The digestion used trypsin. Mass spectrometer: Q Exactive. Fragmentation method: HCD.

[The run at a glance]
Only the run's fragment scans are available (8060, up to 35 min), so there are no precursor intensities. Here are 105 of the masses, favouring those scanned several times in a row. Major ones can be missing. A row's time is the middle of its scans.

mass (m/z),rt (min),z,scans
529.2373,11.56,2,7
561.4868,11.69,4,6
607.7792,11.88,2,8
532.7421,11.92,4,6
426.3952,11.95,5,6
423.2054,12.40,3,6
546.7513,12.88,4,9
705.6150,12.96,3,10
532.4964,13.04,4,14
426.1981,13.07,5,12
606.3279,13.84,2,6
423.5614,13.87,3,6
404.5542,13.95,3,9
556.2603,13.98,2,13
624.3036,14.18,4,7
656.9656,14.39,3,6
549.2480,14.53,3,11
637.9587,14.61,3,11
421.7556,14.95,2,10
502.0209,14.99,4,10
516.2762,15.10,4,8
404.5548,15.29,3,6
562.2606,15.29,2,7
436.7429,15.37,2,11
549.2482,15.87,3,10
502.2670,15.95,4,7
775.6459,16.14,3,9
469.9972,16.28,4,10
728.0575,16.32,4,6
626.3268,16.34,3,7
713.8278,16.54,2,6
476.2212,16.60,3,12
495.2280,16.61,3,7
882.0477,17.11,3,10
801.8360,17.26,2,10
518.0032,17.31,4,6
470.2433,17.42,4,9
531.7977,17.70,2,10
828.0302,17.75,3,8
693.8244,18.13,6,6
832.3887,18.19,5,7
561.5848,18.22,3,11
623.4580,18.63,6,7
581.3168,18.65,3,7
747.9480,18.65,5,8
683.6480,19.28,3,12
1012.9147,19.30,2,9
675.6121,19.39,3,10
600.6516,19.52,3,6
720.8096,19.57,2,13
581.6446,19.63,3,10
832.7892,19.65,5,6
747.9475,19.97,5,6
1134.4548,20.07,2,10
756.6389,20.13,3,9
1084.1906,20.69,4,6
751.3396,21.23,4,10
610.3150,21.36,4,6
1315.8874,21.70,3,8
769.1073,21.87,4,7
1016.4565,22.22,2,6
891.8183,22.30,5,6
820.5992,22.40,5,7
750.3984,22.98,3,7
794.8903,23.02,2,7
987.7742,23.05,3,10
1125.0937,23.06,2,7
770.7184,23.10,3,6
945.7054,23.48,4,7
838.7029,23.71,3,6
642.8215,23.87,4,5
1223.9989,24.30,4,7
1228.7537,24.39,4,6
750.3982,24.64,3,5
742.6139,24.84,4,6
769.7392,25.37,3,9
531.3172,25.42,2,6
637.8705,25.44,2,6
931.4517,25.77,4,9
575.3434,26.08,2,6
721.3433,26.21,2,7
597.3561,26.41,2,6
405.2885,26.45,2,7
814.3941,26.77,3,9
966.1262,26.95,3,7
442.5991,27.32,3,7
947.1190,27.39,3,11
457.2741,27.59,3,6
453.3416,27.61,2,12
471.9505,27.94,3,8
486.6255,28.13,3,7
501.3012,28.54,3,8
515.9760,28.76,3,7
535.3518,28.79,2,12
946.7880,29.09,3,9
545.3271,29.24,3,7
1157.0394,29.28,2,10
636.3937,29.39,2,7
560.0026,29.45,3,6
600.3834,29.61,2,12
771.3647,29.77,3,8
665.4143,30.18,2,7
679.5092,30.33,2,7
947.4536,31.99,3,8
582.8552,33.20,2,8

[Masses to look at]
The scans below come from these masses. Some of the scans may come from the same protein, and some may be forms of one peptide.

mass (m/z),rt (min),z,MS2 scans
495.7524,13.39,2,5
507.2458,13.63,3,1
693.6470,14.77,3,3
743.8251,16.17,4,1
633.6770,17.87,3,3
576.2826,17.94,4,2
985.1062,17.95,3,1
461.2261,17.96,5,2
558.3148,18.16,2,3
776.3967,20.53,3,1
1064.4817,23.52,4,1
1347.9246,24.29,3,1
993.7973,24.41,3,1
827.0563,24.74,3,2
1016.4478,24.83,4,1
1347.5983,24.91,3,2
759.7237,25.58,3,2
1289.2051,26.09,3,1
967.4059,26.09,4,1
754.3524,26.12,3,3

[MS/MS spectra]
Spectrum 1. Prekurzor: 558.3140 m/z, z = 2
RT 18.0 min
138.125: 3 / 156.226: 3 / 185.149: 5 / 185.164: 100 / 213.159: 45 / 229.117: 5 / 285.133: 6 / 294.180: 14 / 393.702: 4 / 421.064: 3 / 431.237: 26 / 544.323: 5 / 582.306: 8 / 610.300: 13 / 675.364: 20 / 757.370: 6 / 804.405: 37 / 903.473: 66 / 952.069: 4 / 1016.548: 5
Candidates:
  VIVEMIHFK, near certain, 99%
What each peak is:
294.180,y2
431.237,y3
544.323,y4
675.364,y5
804.405,y6
903.473,y7
1016.548,y8
213.159,b2
393.702,y6-H2O++
185.164,a2
229.117,internal-VE
285.133,internal-HF

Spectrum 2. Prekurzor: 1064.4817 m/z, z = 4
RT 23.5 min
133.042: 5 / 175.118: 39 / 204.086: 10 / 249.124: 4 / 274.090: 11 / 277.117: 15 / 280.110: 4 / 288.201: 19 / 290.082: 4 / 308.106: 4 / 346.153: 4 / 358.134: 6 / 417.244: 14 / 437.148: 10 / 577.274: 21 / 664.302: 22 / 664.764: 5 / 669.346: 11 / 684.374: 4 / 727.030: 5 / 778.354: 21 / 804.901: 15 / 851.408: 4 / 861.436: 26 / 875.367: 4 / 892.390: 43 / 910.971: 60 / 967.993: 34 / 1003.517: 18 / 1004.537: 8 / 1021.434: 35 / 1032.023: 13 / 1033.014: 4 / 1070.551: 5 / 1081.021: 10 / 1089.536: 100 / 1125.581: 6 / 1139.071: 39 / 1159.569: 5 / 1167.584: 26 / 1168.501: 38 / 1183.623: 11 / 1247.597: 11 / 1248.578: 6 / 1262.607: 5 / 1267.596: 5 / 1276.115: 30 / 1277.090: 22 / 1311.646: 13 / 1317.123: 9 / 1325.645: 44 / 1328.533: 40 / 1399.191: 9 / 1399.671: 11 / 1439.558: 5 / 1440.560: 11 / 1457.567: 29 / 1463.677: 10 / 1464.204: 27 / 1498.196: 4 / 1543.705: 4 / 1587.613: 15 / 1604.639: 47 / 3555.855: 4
Candidates:
  GRLSLQNTAEIQHC[+57.0215]LVNAGDVGC[+57.0215]GVFEC[+57.0215]FENNSC[+57.0215]EIR picked at isotope +1, near certain, 99%
What each peak is:
175.118,y1
288.201,y2
417.244,y3
577.274,y4
664.302,y5
778.354,y6
892.390,y7
1021.434,y8
1168.501,y9
1328.533,y10
664.764,y10++
1457.567,y11
1604.639,y12
1070.551,b10
1183.623,b11
804.901,b14++
861.436,b15++
910.971,b16++
967.993,b17++
1003.517,b18++
669.346,b18+++
1032.023,b19++
1089.536,b20++
1139.071,b21++
1167.584,b22++
1247.597,b23++
1276.115,b24++
1325.645,b25++
1399.191,b26++
1463.677,b27++
1543.705,b28++
875.367,y7-NH3
1439.558,y11-H2O
1440.560,y11-NH3
1587.613,y12-NH3
1081.021,b20-NH3++
1267.596,b24-NH3++
1317.123,b25-NH3++
249.124,internal-FE-CO
277.117,internal-FE
280.110,internal-C[+57.0215]F-CO
290.082,internal-EC[+57.0215]
308.106,internal-C[+57.0215]F
358.134,internal-ENN
437.148,internal-FEC[+57.0215]
133.042,Imm-C(cam)

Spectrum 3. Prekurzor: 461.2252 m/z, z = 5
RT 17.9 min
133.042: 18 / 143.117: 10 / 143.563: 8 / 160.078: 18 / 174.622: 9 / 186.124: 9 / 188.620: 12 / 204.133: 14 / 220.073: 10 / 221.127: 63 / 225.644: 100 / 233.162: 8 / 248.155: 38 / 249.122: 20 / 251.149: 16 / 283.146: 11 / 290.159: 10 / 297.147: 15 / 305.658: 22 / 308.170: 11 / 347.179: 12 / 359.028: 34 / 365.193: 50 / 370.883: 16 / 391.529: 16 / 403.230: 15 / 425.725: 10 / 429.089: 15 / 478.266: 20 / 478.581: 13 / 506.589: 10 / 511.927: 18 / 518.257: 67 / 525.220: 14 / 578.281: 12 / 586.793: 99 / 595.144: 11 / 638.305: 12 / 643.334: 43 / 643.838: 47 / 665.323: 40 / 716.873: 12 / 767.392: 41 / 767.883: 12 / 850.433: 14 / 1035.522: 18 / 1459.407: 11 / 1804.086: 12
Candidates:
  GLHGIC[+57.0215]MTFLHNAGKFDAQGK, very likely, 90%
What each peak is:
204.133,y2
403.230,y4
518.257,y5
665.323,y6
850.433,y8
425.725,y8++
1035.522,y10
586.793,y11++
391.529,y11+++
643.334,y12++
716.873,y13++
767.392,y14++
511.927,y14+++
308.170,b3
365.193,b4
638.305,b6
186.124,y2-H2O
578.281,y11-NH3++
290.159,b3-H2O
347.179,b4-H2O
143.117,a2
221.127,internal-TF-CO
249.122,internal-TF
251.149,internal-LH
133.042,Imm-C(cam)
643.838,y12++ iso1

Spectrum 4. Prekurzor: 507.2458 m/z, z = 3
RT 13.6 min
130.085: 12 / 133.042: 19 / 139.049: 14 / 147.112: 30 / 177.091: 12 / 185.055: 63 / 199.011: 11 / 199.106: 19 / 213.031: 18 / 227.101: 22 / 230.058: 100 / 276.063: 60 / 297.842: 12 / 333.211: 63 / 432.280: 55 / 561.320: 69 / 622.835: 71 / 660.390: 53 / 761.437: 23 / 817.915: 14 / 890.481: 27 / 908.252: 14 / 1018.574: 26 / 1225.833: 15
Candidates:
  C[+57.0215]DPEKETVEVSVK, near certain, 99%
What each peak is:
147.112,y1
333.211,y3
432.280,y4
561.320,y5
660.390,y6
761.437,y7
890.481,y8
1018.574,y9
622.835,y11++
276.063,b2
130.085,y1-NH3
133.042,a1
199.106,internal-PE-CO
227.101,internal-PE

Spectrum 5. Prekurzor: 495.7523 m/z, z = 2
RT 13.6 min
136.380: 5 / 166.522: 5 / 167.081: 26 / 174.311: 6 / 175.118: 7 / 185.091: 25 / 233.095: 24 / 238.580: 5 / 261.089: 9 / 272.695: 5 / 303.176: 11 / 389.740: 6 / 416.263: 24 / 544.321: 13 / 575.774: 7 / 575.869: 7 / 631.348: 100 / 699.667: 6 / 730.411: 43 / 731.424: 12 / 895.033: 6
Candidates:
  EMVSQLQR, near certain, 99%
What each peak is:
175.118,y1
303.176,y2
416.263,y3
544.321,y4
631.348,y5
730.411,y6
261.089,b2
233.095,a2

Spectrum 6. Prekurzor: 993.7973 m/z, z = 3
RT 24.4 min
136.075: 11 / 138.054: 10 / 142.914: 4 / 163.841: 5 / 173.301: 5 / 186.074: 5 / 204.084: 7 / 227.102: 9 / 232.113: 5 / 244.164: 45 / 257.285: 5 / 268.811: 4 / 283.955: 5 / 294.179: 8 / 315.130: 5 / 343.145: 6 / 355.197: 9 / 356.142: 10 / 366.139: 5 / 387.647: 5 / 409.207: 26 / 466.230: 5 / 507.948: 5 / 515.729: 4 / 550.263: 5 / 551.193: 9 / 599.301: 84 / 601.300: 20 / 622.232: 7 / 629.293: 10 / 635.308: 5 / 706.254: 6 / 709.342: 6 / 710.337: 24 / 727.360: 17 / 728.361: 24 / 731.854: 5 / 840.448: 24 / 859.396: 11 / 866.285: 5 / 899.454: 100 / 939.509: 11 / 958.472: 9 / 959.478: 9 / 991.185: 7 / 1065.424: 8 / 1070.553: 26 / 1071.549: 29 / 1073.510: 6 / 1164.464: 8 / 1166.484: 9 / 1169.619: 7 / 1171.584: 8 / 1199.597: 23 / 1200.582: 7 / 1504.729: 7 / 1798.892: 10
Candidates:
  C[+57.0215]FNEATC[+57.0215]ISVPPVDGYVMVLQPEEPK, very likely, 90%
What each peak is:
244.164,y2
599.301,y5
727.360,y6
840.448,y7
939.509,y8
1070.553,y9
1169.619,y10
1504.729,y13
899.454,y16++
551.193,b4
622.232,b5
355.197,y3-H2O
709.342,y6-H2O
710.337,y6-NH3
706.254,b6-NH3
866.285,b7-NH3
227.102,internal-PE
294.179,internal-VPP
315.130,internal-NEA
356.142,internal-PEE
409.207,internal-PPVD
466.230,internal-PPVDG
629.293,internal-PPVDGY
136.075,Imm-Y
1071.549,y9 iso1

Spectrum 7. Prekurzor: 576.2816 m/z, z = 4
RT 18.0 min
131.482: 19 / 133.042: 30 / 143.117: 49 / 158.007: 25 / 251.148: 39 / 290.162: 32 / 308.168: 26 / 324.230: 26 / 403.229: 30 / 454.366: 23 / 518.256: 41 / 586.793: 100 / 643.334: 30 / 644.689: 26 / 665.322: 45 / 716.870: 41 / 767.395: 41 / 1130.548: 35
The same neutral mass as scan 3, in a different charge state and at about the same time. The peaks in common include that scan's b3, y4, y5, y6, y11++, y12++, y13++ and y14++.
Candidates:
  GLHGIC[+57.0215]MTFLHNAGKFDAQGK, very likely, 90%
What each peak is:
403.229,y4
518.256,y5
665.322,y6
586.793,y11++
643.334,y12++
716.870,y13++
767.395,y14++
308.168,b3
1130.548,b10
290.162,b3-H2O
143.117,a2
251.148,internal-LH
133.042,Imm-C(cam)

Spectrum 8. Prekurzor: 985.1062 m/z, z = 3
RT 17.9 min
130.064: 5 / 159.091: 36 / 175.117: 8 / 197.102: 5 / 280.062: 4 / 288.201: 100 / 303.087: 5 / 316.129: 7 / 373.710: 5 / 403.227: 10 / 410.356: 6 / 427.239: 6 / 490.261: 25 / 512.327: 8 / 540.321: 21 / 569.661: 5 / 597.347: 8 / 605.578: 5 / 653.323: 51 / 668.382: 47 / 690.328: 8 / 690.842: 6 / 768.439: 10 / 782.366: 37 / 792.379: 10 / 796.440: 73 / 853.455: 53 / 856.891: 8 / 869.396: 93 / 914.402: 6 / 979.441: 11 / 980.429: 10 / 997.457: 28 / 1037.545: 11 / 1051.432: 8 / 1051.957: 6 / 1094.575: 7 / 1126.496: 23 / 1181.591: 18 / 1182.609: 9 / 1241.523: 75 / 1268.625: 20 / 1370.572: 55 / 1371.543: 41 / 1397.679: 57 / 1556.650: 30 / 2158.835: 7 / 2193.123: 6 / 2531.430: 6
Candidates:
  GRVGGLGAQGPSGSSEWEDEQSEYSDIR, near certain, 99%
What each peak is:
175.117,y1
288.201,y2
403.227,y3
490.261,y4
653.323,y5
782.366,y6
869.396,y7
997.457,y8
1126.496,y9
1241.523,y10
1370.572,y11
1556.650,y12
427.239,b5
540.321,b6
597.347,b7
668.382,b8
796.440,b9
853.455,b10
1037.545,b12
1094.575,b13
1181.591,b14
1268.625,b15
1397.679,b16
792.379,b17++
856.891,b18++
914.402,b19++
980.429,y8-NH3
197.102,b2-NH3
690.328,b16-H2O++
512.327,a6
768.439,a9
979.441,parent-NH3+++
316.129,internal-EW
159.091,Imm-W

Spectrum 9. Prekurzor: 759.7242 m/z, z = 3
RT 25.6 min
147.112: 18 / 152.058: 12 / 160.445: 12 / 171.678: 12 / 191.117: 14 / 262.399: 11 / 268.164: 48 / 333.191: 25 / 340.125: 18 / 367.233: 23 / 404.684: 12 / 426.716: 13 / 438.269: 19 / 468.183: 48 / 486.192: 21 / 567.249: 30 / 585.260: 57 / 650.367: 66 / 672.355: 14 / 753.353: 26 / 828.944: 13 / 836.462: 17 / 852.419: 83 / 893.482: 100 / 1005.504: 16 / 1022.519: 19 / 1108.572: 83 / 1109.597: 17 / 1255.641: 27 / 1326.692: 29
Candidates:
  ENNQVPAVVAFSQGSVGFLWK, near certain, 99%
What each peak is:
147.112,y1
333.191,y2
650.367,y5
836.462,y7
893.482,y8
1108.572,y10
1255.641,y11
1326.692,y12
486.192,b4
585.260,b5
753.353,b7
852.419,b8
1022.519,b10
340.125,b3-H2O
468.183,b4-H2O
567.249,b5-H2O
1005.504,b10-NH3
268.164,internal-VPA
367.233,internal-VPAV
438.269,internal-PAVVA

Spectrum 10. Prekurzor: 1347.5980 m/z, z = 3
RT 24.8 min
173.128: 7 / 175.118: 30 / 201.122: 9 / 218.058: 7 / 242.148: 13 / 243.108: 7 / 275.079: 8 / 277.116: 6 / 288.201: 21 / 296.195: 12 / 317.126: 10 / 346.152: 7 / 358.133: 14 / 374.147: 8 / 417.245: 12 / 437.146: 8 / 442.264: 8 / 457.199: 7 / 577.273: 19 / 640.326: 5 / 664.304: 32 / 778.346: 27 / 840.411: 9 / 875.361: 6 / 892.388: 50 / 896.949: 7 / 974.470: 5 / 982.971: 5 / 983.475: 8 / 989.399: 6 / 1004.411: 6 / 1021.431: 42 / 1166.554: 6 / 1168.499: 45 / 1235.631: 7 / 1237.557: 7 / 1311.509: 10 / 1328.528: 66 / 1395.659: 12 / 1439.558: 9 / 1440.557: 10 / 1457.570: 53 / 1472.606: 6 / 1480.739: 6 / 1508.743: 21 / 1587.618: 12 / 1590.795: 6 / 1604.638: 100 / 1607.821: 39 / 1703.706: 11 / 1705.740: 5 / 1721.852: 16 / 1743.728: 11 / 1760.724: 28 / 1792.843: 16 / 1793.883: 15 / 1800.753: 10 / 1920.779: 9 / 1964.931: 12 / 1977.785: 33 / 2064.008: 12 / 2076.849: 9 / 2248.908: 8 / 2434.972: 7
Candidates:
  LSLQNTAEIQHC[+57.0215]LVNAGDVGC[+57.0215]GVFEC[+57.0215]FENNSC[+57.0215]EIR, near certain, 99%
What each peak is:
175.118,y1
288.201,y2
417.245,y3
577.273,y4
664.304,y5
778.346,y6
892.388,y7
1021.431,y8
1168.499,y9
1328.528,y10
1457.570,y11
1604.638,y12
1703.706,y13
1760.724,y14
1977.785,y16
989.399,y16++
2076.849,y17
2248.908,y19
201.122,b2
442.264,b4
1235.631,b11
1395.659,b12
1508.743,b13
1607.821,b14
1721.852,b15
896.949,b16++
1964.931,b18
982.971,b18++
2064.008,b19
875.361,y7-NH3
1004.411,y8-NH3
1311.509,y10-NH3
1439.558,y11-H2O
1587.618,y12-NH3
296.195,b3-H2O
640.326,b6-NH3
840.411,b8-NH3
1590.795,b14-NH3
173.128,a2
218.058,internal-GC[+57.0215]
242.148,internal-LQ
243.108,internal-QN
275.079,internal-GC[+57.0215]G
277.116,internal-FE
317.126,internal-VGC[+57.0215]
358.133,internal-ENN
374.147,internal-VGC[+57.0215]G
437.146,internal-FEC[+57.0215]
983.475,b18++ iso1
1440.557,y11-H2O iso1

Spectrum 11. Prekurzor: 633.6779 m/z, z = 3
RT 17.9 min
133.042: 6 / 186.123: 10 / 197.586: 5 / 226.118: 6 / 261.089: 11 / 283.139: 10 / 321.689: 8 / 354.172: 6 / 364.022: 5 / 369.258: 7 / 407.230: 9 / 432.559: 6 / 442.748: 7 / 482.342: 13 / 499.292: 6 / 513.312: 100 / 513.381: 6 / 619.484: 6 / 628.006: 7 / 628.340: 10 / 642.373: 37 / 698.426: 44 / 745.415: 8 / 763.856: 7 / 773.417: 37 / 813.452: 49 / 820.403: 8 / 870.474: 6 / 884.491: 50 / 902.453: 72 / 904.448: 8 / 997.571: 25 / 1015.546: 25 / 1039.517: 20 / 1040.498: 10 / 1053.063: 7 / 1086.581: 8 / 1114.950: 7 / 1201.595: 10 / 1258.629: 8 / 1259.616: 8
Candidates: not identified
Part of the spectrum fits: RLVLC[+57.0215]MELANGKPQIR (3+), giving b3 369.258, b4 482.342, y4 513.312, b5 642.373, y6 698.426, b6 773.417, b7 902.453, b8 1015.546, b9 1086.581

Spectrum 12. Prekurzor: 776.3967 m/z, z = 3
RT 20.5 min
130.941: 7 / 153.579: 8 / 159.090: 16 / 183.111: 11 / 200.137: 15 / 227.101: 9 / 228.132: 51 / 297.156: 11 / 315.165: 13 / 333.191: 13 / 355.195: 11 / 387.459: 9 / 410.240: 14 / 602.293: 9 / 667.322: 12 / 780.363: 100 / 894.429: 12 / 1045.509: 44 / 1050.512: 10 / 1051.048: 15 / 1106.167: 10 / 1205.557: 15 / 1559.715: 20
Candidates:
  LNSLLNIPEKC[+57.0215]PEQGGMIWK, very likely, 90%
What each peak is:
333.191,y2
1045.509,y9
1205.557,y10
667.322,y11++
1559.715,y13
780.363,y13++
228.132,b2
315.165,b3
297.156,b3-H2O
410.240,b4-H2O
200.137,a2
227.101,internal-PE
355.195,internal-PEK
159.090,Imm-W

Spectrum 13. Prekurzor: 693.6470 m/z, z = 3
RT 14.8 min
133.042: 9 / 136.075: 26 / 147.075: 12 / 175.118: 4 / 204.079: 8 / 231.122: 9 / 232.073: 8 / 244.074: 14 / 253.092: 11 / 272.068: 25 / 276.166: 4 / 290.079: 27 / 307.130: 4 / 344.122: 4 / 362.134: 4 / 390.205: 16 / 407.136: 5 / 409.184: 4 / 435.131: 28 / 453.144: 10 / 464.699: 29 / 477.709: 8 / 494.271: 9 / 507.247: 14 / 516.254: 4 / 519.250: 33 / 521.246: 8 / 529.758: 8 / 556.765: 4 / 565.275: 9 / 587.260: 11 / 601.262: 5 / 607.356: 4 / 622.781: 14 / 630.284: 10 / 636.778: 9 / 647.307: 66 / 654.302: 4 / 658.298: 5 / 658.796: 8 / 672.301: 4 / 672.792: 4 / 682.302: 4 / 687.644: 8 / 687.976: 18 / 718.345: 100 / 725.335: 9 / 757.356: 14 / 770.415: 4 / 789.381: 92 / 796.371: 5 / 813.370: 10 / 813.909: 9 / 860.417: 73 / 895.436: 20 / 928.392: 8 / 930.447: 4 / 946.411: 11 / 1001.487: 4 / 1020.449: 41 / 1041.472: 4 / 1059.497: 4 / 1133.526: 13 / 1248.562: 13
Candidates:
  EC[+57.0215]YLKHDLC[+57.0215]AAAQENTR, near certain, 99%
What each peak is:
175.118,y1
276.166,y2
390.205,y3
519.250,y4
647.307,y5
718.345,y6
789.381,y7
860.417,y8
1020.449,y9
1133.526,y10
1248.562,y11
757.356,y13++
813.909,y14++
895.436,y15++
290.079,b2
453.144,b3
946.411,b7
1059.497,b8
630.284,y5-NH3
272.068,b2-H2O
435.131,b3-H2O
813.370,b6-H2O
928.392,b7-H2O
464.699,b7-H2O++
1041.472,b8-H2O
521.246,b8-H2O++
601.262,b9-H2O++
636.778,b10-H2O++
672.301,b11-H2O++
672.792,b11-NH3++
687.644,parent-H2O+++
687.976,parent-NH3+++
204.079,internal-C[+57.0215]A-CO
232.073,internal-C[+57.0215]A
253.092,internal-HD
494.271,internal-LKHD
565.275,internal-C[+57.0215]YLK
133.042,Imm-C(cam)
136.075,Imm-Y

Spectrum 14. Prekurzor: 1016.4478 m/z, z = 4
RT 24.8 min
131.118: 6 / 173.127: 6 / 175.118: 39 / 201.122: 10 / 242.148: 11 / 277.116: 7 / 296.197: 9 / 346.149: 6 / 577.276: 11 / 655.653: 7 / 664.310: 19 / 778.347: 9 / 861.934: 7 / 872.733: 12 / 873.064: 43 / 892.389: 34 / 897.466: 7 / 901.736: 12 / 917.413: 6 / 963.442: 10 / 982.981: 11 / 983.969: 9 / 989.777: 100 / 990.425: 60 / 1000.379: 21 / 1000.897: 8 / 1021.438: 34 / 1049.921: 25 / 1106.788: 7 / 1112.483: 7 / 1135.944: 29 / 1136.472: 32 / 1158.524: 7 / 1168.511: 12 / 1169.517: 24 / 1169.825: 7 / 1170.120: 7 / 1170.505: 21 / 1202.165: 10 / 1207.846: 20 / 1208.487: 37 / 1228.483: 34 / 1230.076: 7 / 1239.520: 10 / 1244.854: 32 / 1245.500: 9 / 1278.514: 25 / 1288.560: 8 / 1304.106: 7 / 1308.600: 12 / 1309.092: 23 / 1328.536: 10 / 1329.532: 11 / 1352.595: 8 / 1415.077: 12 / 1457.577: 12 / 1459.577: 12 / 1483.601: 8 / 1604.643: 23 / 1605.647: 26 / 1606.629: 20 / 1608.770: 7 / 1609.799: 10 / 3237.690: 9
Candidates: no peptide assigned

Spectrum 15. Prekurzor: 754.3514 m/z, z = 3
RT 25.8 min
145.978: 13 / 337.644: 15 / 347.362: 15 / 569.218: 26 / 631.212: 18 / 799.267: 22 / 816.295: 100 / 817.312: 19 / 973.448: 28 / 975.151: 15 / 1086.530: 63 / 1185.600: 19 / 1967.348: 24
Candidates:
  AFGHIFNDALVFLPPN[+0.9840]GSDND, toss-up, 50%
  AFGHIFNDALVFLPPNGSDN[+0.9840]D, long shot, 10%
What each peak is under the best match:
816.295,y8
973.448,b9
1086.530,b10
1185.600,b11
799.267,y8-NH3
569.218,internal-PPN[+0.9840]GSD

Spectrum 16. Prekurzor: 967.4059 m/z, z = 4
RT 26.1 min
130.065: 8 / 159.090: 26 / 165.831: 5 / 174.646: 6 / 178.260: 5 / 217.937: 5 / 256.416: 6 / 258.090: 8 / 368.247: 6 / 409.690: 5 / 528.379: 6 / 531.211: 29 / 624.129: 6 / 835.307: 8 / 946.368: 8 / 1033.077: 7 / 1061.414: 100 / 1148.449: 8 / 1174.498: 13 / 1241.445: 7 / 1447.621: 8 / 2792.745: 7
Candidates:
  C[+57.0215]LQGEVDC[+57.0215]WPLPC[+57.0215]PDVEC[+57.0215]EFSILPENEC[+57.0215]C[+57.0215]PR picked at isotope +1, toss-up, 60%
What each peak is:
1061.414,y8
531.211,y8++
1174.498,y9
1148.449,b9
258.090,internal-PC[+57.0215]
159.090,Imm-W

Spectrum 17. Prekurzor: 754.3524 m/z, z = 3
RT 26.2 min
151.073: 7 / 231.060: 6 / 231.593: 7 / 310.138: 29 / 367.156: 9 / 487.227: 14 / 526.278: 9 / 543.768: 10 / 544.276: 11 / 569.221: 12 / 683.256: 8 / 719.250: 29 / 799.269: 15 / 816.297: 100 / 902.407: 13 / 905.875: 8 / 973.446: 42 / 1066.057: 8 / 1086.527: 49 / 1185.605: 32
Candidates:
  AFGHIFNDALVFLPPN[+0.9840]GSDND, likely, 70%
  AFGHIFNDALVFLPPNGSDN[+0.9840]D, long shot, 15%
What each peak is under the best match:
719.250,y7
816.297,y8
526.278,b5
902.407,b8
973.446,b9
487.227,b9++
1086.527,b10
543.768,b10++
1185.605,b11
231.060,y2-NH3
799.269,y8-NH3
310.138,internal-PPN[+0.9840]

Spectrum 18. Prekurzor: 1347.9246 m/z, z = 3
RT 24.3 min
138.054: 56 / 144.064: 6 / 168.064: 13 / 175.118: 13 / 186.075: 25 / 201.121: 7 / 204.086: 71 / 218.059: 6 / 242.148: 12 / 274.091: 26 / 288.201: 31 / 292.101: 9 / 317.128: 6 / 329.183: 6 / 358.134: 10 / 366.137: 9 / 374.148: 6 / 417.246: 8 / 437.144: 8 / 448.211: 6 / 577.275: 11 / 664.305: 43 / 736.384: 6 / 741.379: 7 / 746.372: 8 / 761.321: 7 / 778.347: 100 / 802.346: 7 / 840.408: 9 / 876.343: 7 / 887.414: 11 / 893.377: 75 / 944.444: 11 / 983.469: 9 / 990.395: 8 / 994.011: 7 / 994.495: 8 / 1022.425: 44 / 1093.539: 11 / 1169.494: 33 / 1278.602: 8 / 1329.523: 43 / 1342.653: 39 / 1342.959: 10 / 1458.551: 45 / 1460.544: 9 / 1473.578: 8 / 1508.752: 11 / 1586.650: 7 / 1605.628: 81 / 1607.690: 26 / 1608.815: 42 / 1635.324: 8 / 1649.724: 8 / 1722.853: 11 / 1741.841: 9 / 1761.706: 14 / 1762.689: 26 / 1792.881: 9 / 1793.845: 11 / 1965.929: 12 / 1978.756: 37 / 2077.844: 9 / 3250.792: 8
Relative to scan 10, the neutral mass is about 0.98 Da heavier. Shared peaks include that scan's b2, b13, y1, y2, y3, y4, y5 and y6. Moved by the same mass: scan 10's y7 to 893.377, y8 to 1022.425, y9 to 1169.494, y10 to 1329.523, y11 to 1458.551.
Candidates:
  LSLQNTAEIQHC[+57.0215]LVNAGDVGC[+57.0215]GVFEC[+57.0215]FEN[+0.9840]NSC[+57.0215]EIR, very likely, 95%
What each peak is:
175.118,y1
288.201,y2
417.246,y3
577.275,y4
664.305,y5
778.347,y6
893.377,y7
1022.425,y8
1169.494,y9
1329.523,y10
1458.551,y11
1605.628,y12
1761.706,y14
1978.756,y16
2077.844,y17
201.121,b2
1508.752,b13
1792.881,b16
761.321,y6-NH3
876.343,y7-NH3
840.408,b8-NH3
746.372,b13-NH3++
218.059,internal-GC[+57.0215]
242.148,internal-LQ
317.128,internal-VGC[+57.0215]
329.183,internal-SLQ
358.134,internal-NAGD
374.148,internal-VGC[+57.0215]G
437.144,internal-FEC[+57.0215]

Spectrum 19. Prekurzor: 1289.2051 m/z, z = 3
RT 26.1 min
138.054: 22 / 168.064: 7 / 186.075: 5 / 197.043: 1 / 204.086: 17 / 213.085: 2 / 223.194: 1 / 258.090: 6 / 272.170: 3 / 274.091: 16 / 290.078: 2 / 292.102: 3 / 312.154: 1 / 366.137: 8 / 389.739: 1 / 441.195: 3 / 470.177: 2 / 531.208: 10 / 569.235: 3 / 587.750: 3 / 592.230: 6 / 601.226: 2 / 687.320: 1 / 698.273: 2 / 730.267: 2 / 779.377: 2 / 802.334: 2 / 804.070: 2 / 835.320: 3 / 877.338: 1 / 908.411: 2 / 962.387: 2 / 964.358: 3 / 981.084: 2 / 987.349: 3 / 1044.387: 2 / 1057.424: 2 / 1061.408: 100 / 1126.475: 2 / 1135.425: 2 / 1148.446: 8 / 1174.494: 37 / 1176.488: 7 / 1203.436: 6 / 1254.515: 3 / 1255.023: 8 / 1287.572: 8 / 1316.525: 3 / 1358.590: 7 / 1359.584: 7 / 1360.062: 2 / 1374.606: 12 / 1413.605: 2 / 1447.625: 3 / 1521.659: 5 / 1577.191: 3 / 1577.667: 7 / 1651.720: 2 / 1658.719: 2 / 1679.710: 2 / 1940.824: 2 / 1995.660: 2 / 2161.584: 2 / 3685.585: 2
Candidates:
  C[+57.0215]LQGEVDC[+57.0215]WPLPC[+57.0215]PDVEC[+57.0215]EFSILPENEC[+57.0215]C[+57.0215]PR, very likely, 90%
What each peak is:
272.170,y2
592.230,y4
835.320,y6
964.358,y7
1061.408,y8
531.208,y8++
1174.494,y9
587.750,y9++
1287.572,y10
1374.606,y11
1254.515,y20++
1359.584,y22++
802.334,b7
1148.446,b9
1358.590,b11
1044.387,y8-NH3
441.195,b4-H2O
213.085,internal-PD
258.090,internal-PC[+57.0215]
290.078,internal-EC[+57.0215]
312.154,internal-PDV
569.235,internal-PC[+57.0215]PDV
601.226,internal-PDVEC[+57.0215]
730.267,internal-PDVEC[+57.0215]E

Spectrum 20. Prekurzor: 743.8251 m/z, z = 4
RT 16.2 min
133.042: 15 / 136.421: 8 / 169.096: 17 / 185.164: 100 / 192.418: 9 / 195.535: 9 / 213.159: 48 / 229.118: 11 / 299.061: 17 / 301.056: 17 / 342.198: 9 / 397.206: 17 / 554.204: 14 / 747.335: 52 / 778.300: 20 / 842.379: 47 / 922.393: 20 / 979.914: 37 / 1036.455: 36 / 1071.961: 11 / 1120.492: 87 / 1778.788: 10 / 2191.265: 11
Candidates:
  LVESSGC[+57.0215]PALDC[+57.0215]PESHQITLSHSC[+57.0215]C[+57.0215]K, very likely, 90%
What each peak is:
554.204,y4
778.300,y6
842.379,y14++
922.393,y15++
979.914,y16++
1036.455,y17++
1071.961,y18++
1120.492,y19++
747.335,y19+++
213.159,b2
342.198,b3
185.164,a2
169.096,internal-PA
229.118,internal-VE
397.206,internal-PALD
133.042,Imm-C(cam)

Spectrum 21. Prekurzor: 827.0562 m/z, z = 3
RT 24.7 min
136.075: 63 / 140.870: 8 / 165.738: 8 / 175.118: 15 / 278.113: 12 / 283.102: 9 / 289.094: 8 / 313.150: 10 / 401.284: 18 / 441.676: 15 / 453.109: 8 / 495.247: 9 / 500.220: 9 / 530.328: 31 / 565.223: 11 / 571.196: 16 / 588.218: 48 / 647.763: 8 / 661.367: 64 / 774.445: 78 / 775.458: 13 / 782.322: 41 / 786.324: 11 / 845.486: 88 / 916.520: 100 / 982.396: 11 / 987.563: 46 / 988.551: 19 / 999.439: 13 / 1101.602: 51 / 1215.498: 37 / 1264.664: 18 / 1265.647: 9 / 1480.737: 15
Candidates:
  QGNC[+57.0215]QPTNVSEYNAAALMELLR, near certain, 99%
What each peak is:
175.118,y1
401.284,y3
530.328,y4
661.367,y5
774.445,y6
845.486,y7
916.520,y8
987.563,y9
1101.602,y10
1264.664,y11
1480.737,y13
588.218,b5
786.324,b7
999.439,b9
1215.498,b11
283.102,b3-NH3
571.196,b5-NH3
982.396,b9-NH3
278.113,internal-YN
289.094,internal-C[+57.0215]Q
313.150,internal-PTN
136.075,Imm-Y

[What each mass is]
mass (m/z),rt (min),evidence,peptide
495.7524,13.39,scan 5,EMVSQLQR
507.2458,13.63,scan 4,C[+57.0215]DPEKETVEVSVK
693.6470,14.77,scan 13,EC[+57.0215]YLKHDLC[+57.0215]AAAQENTR
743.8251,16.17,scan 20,LVESSGC[+57.0215]PALDC[+57.0215]PESHQITLSHSC[+57.0215]C[+57.0215]K
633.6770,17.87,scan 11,unknown
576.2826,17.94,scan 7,GLHGIC[+57.0215]MTFLHNAGKFDAQGK
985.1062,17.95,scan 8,GRVGGLGAQGPSGSSEWEDEQSEYSDIR
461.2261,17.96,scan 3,GLHGIC[+57.0215]MTFLHNAGKFDAQGK
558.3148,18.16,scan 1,VIVEMIHFK
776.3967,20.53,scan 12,LNSLLNIPEKC[+57.0215]PEQGGMIWK
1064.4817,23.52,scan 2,GRLSLQNTAEIQHC[+57.0215]LVNAGDVGC[+57.0215]GVFEC[+57.0215]FENNSC[+57.0215]EIR picked at isotope +1
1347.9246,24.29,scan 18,LSLQNTAEIQHC[+57.0215]LVNAGDVGC[+57.0215]GVFEC[+57.0215]FEN[+0.9840]NSC[+57.0215]EIR
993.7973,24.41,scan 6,C[+57.0215]FNEATC[+57.0215]ISVPPVDGYVMVLQPEEPK
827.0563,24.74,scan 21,QGNC[+57.0215]QPTNVSEYNAAALMELLR
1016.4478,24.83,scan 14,unknown
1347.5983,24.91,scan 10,LSLQNTAEIQHC[+57.0215]LVNAGDVGC[+57.0215]GVFEC[+57.0215]FENNSC[+57.0215]EIR
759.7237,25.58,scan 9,ENNQVPAVVAFSQGSVGFLWK
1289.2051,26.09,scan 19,C[+57.0215]LQGEVDC[+57.0215]WPLPC[+57.0215]PDVEC[+57.0215]EFSILPENEC[+57.0215]C[+57.0215]PR
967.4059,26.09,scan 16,C[+57.0215]LQGEVDC[+57.0215]WPLPC[+57.0215]PDVEC[+57.0215]EFSILPENEC[+57.0215]C[+57.0215]PR picked at isotope +1 (uncertain)
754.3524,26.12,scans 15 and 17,AFGHIFNDALVFLPPN[+0.9840]GSDND (uncertain)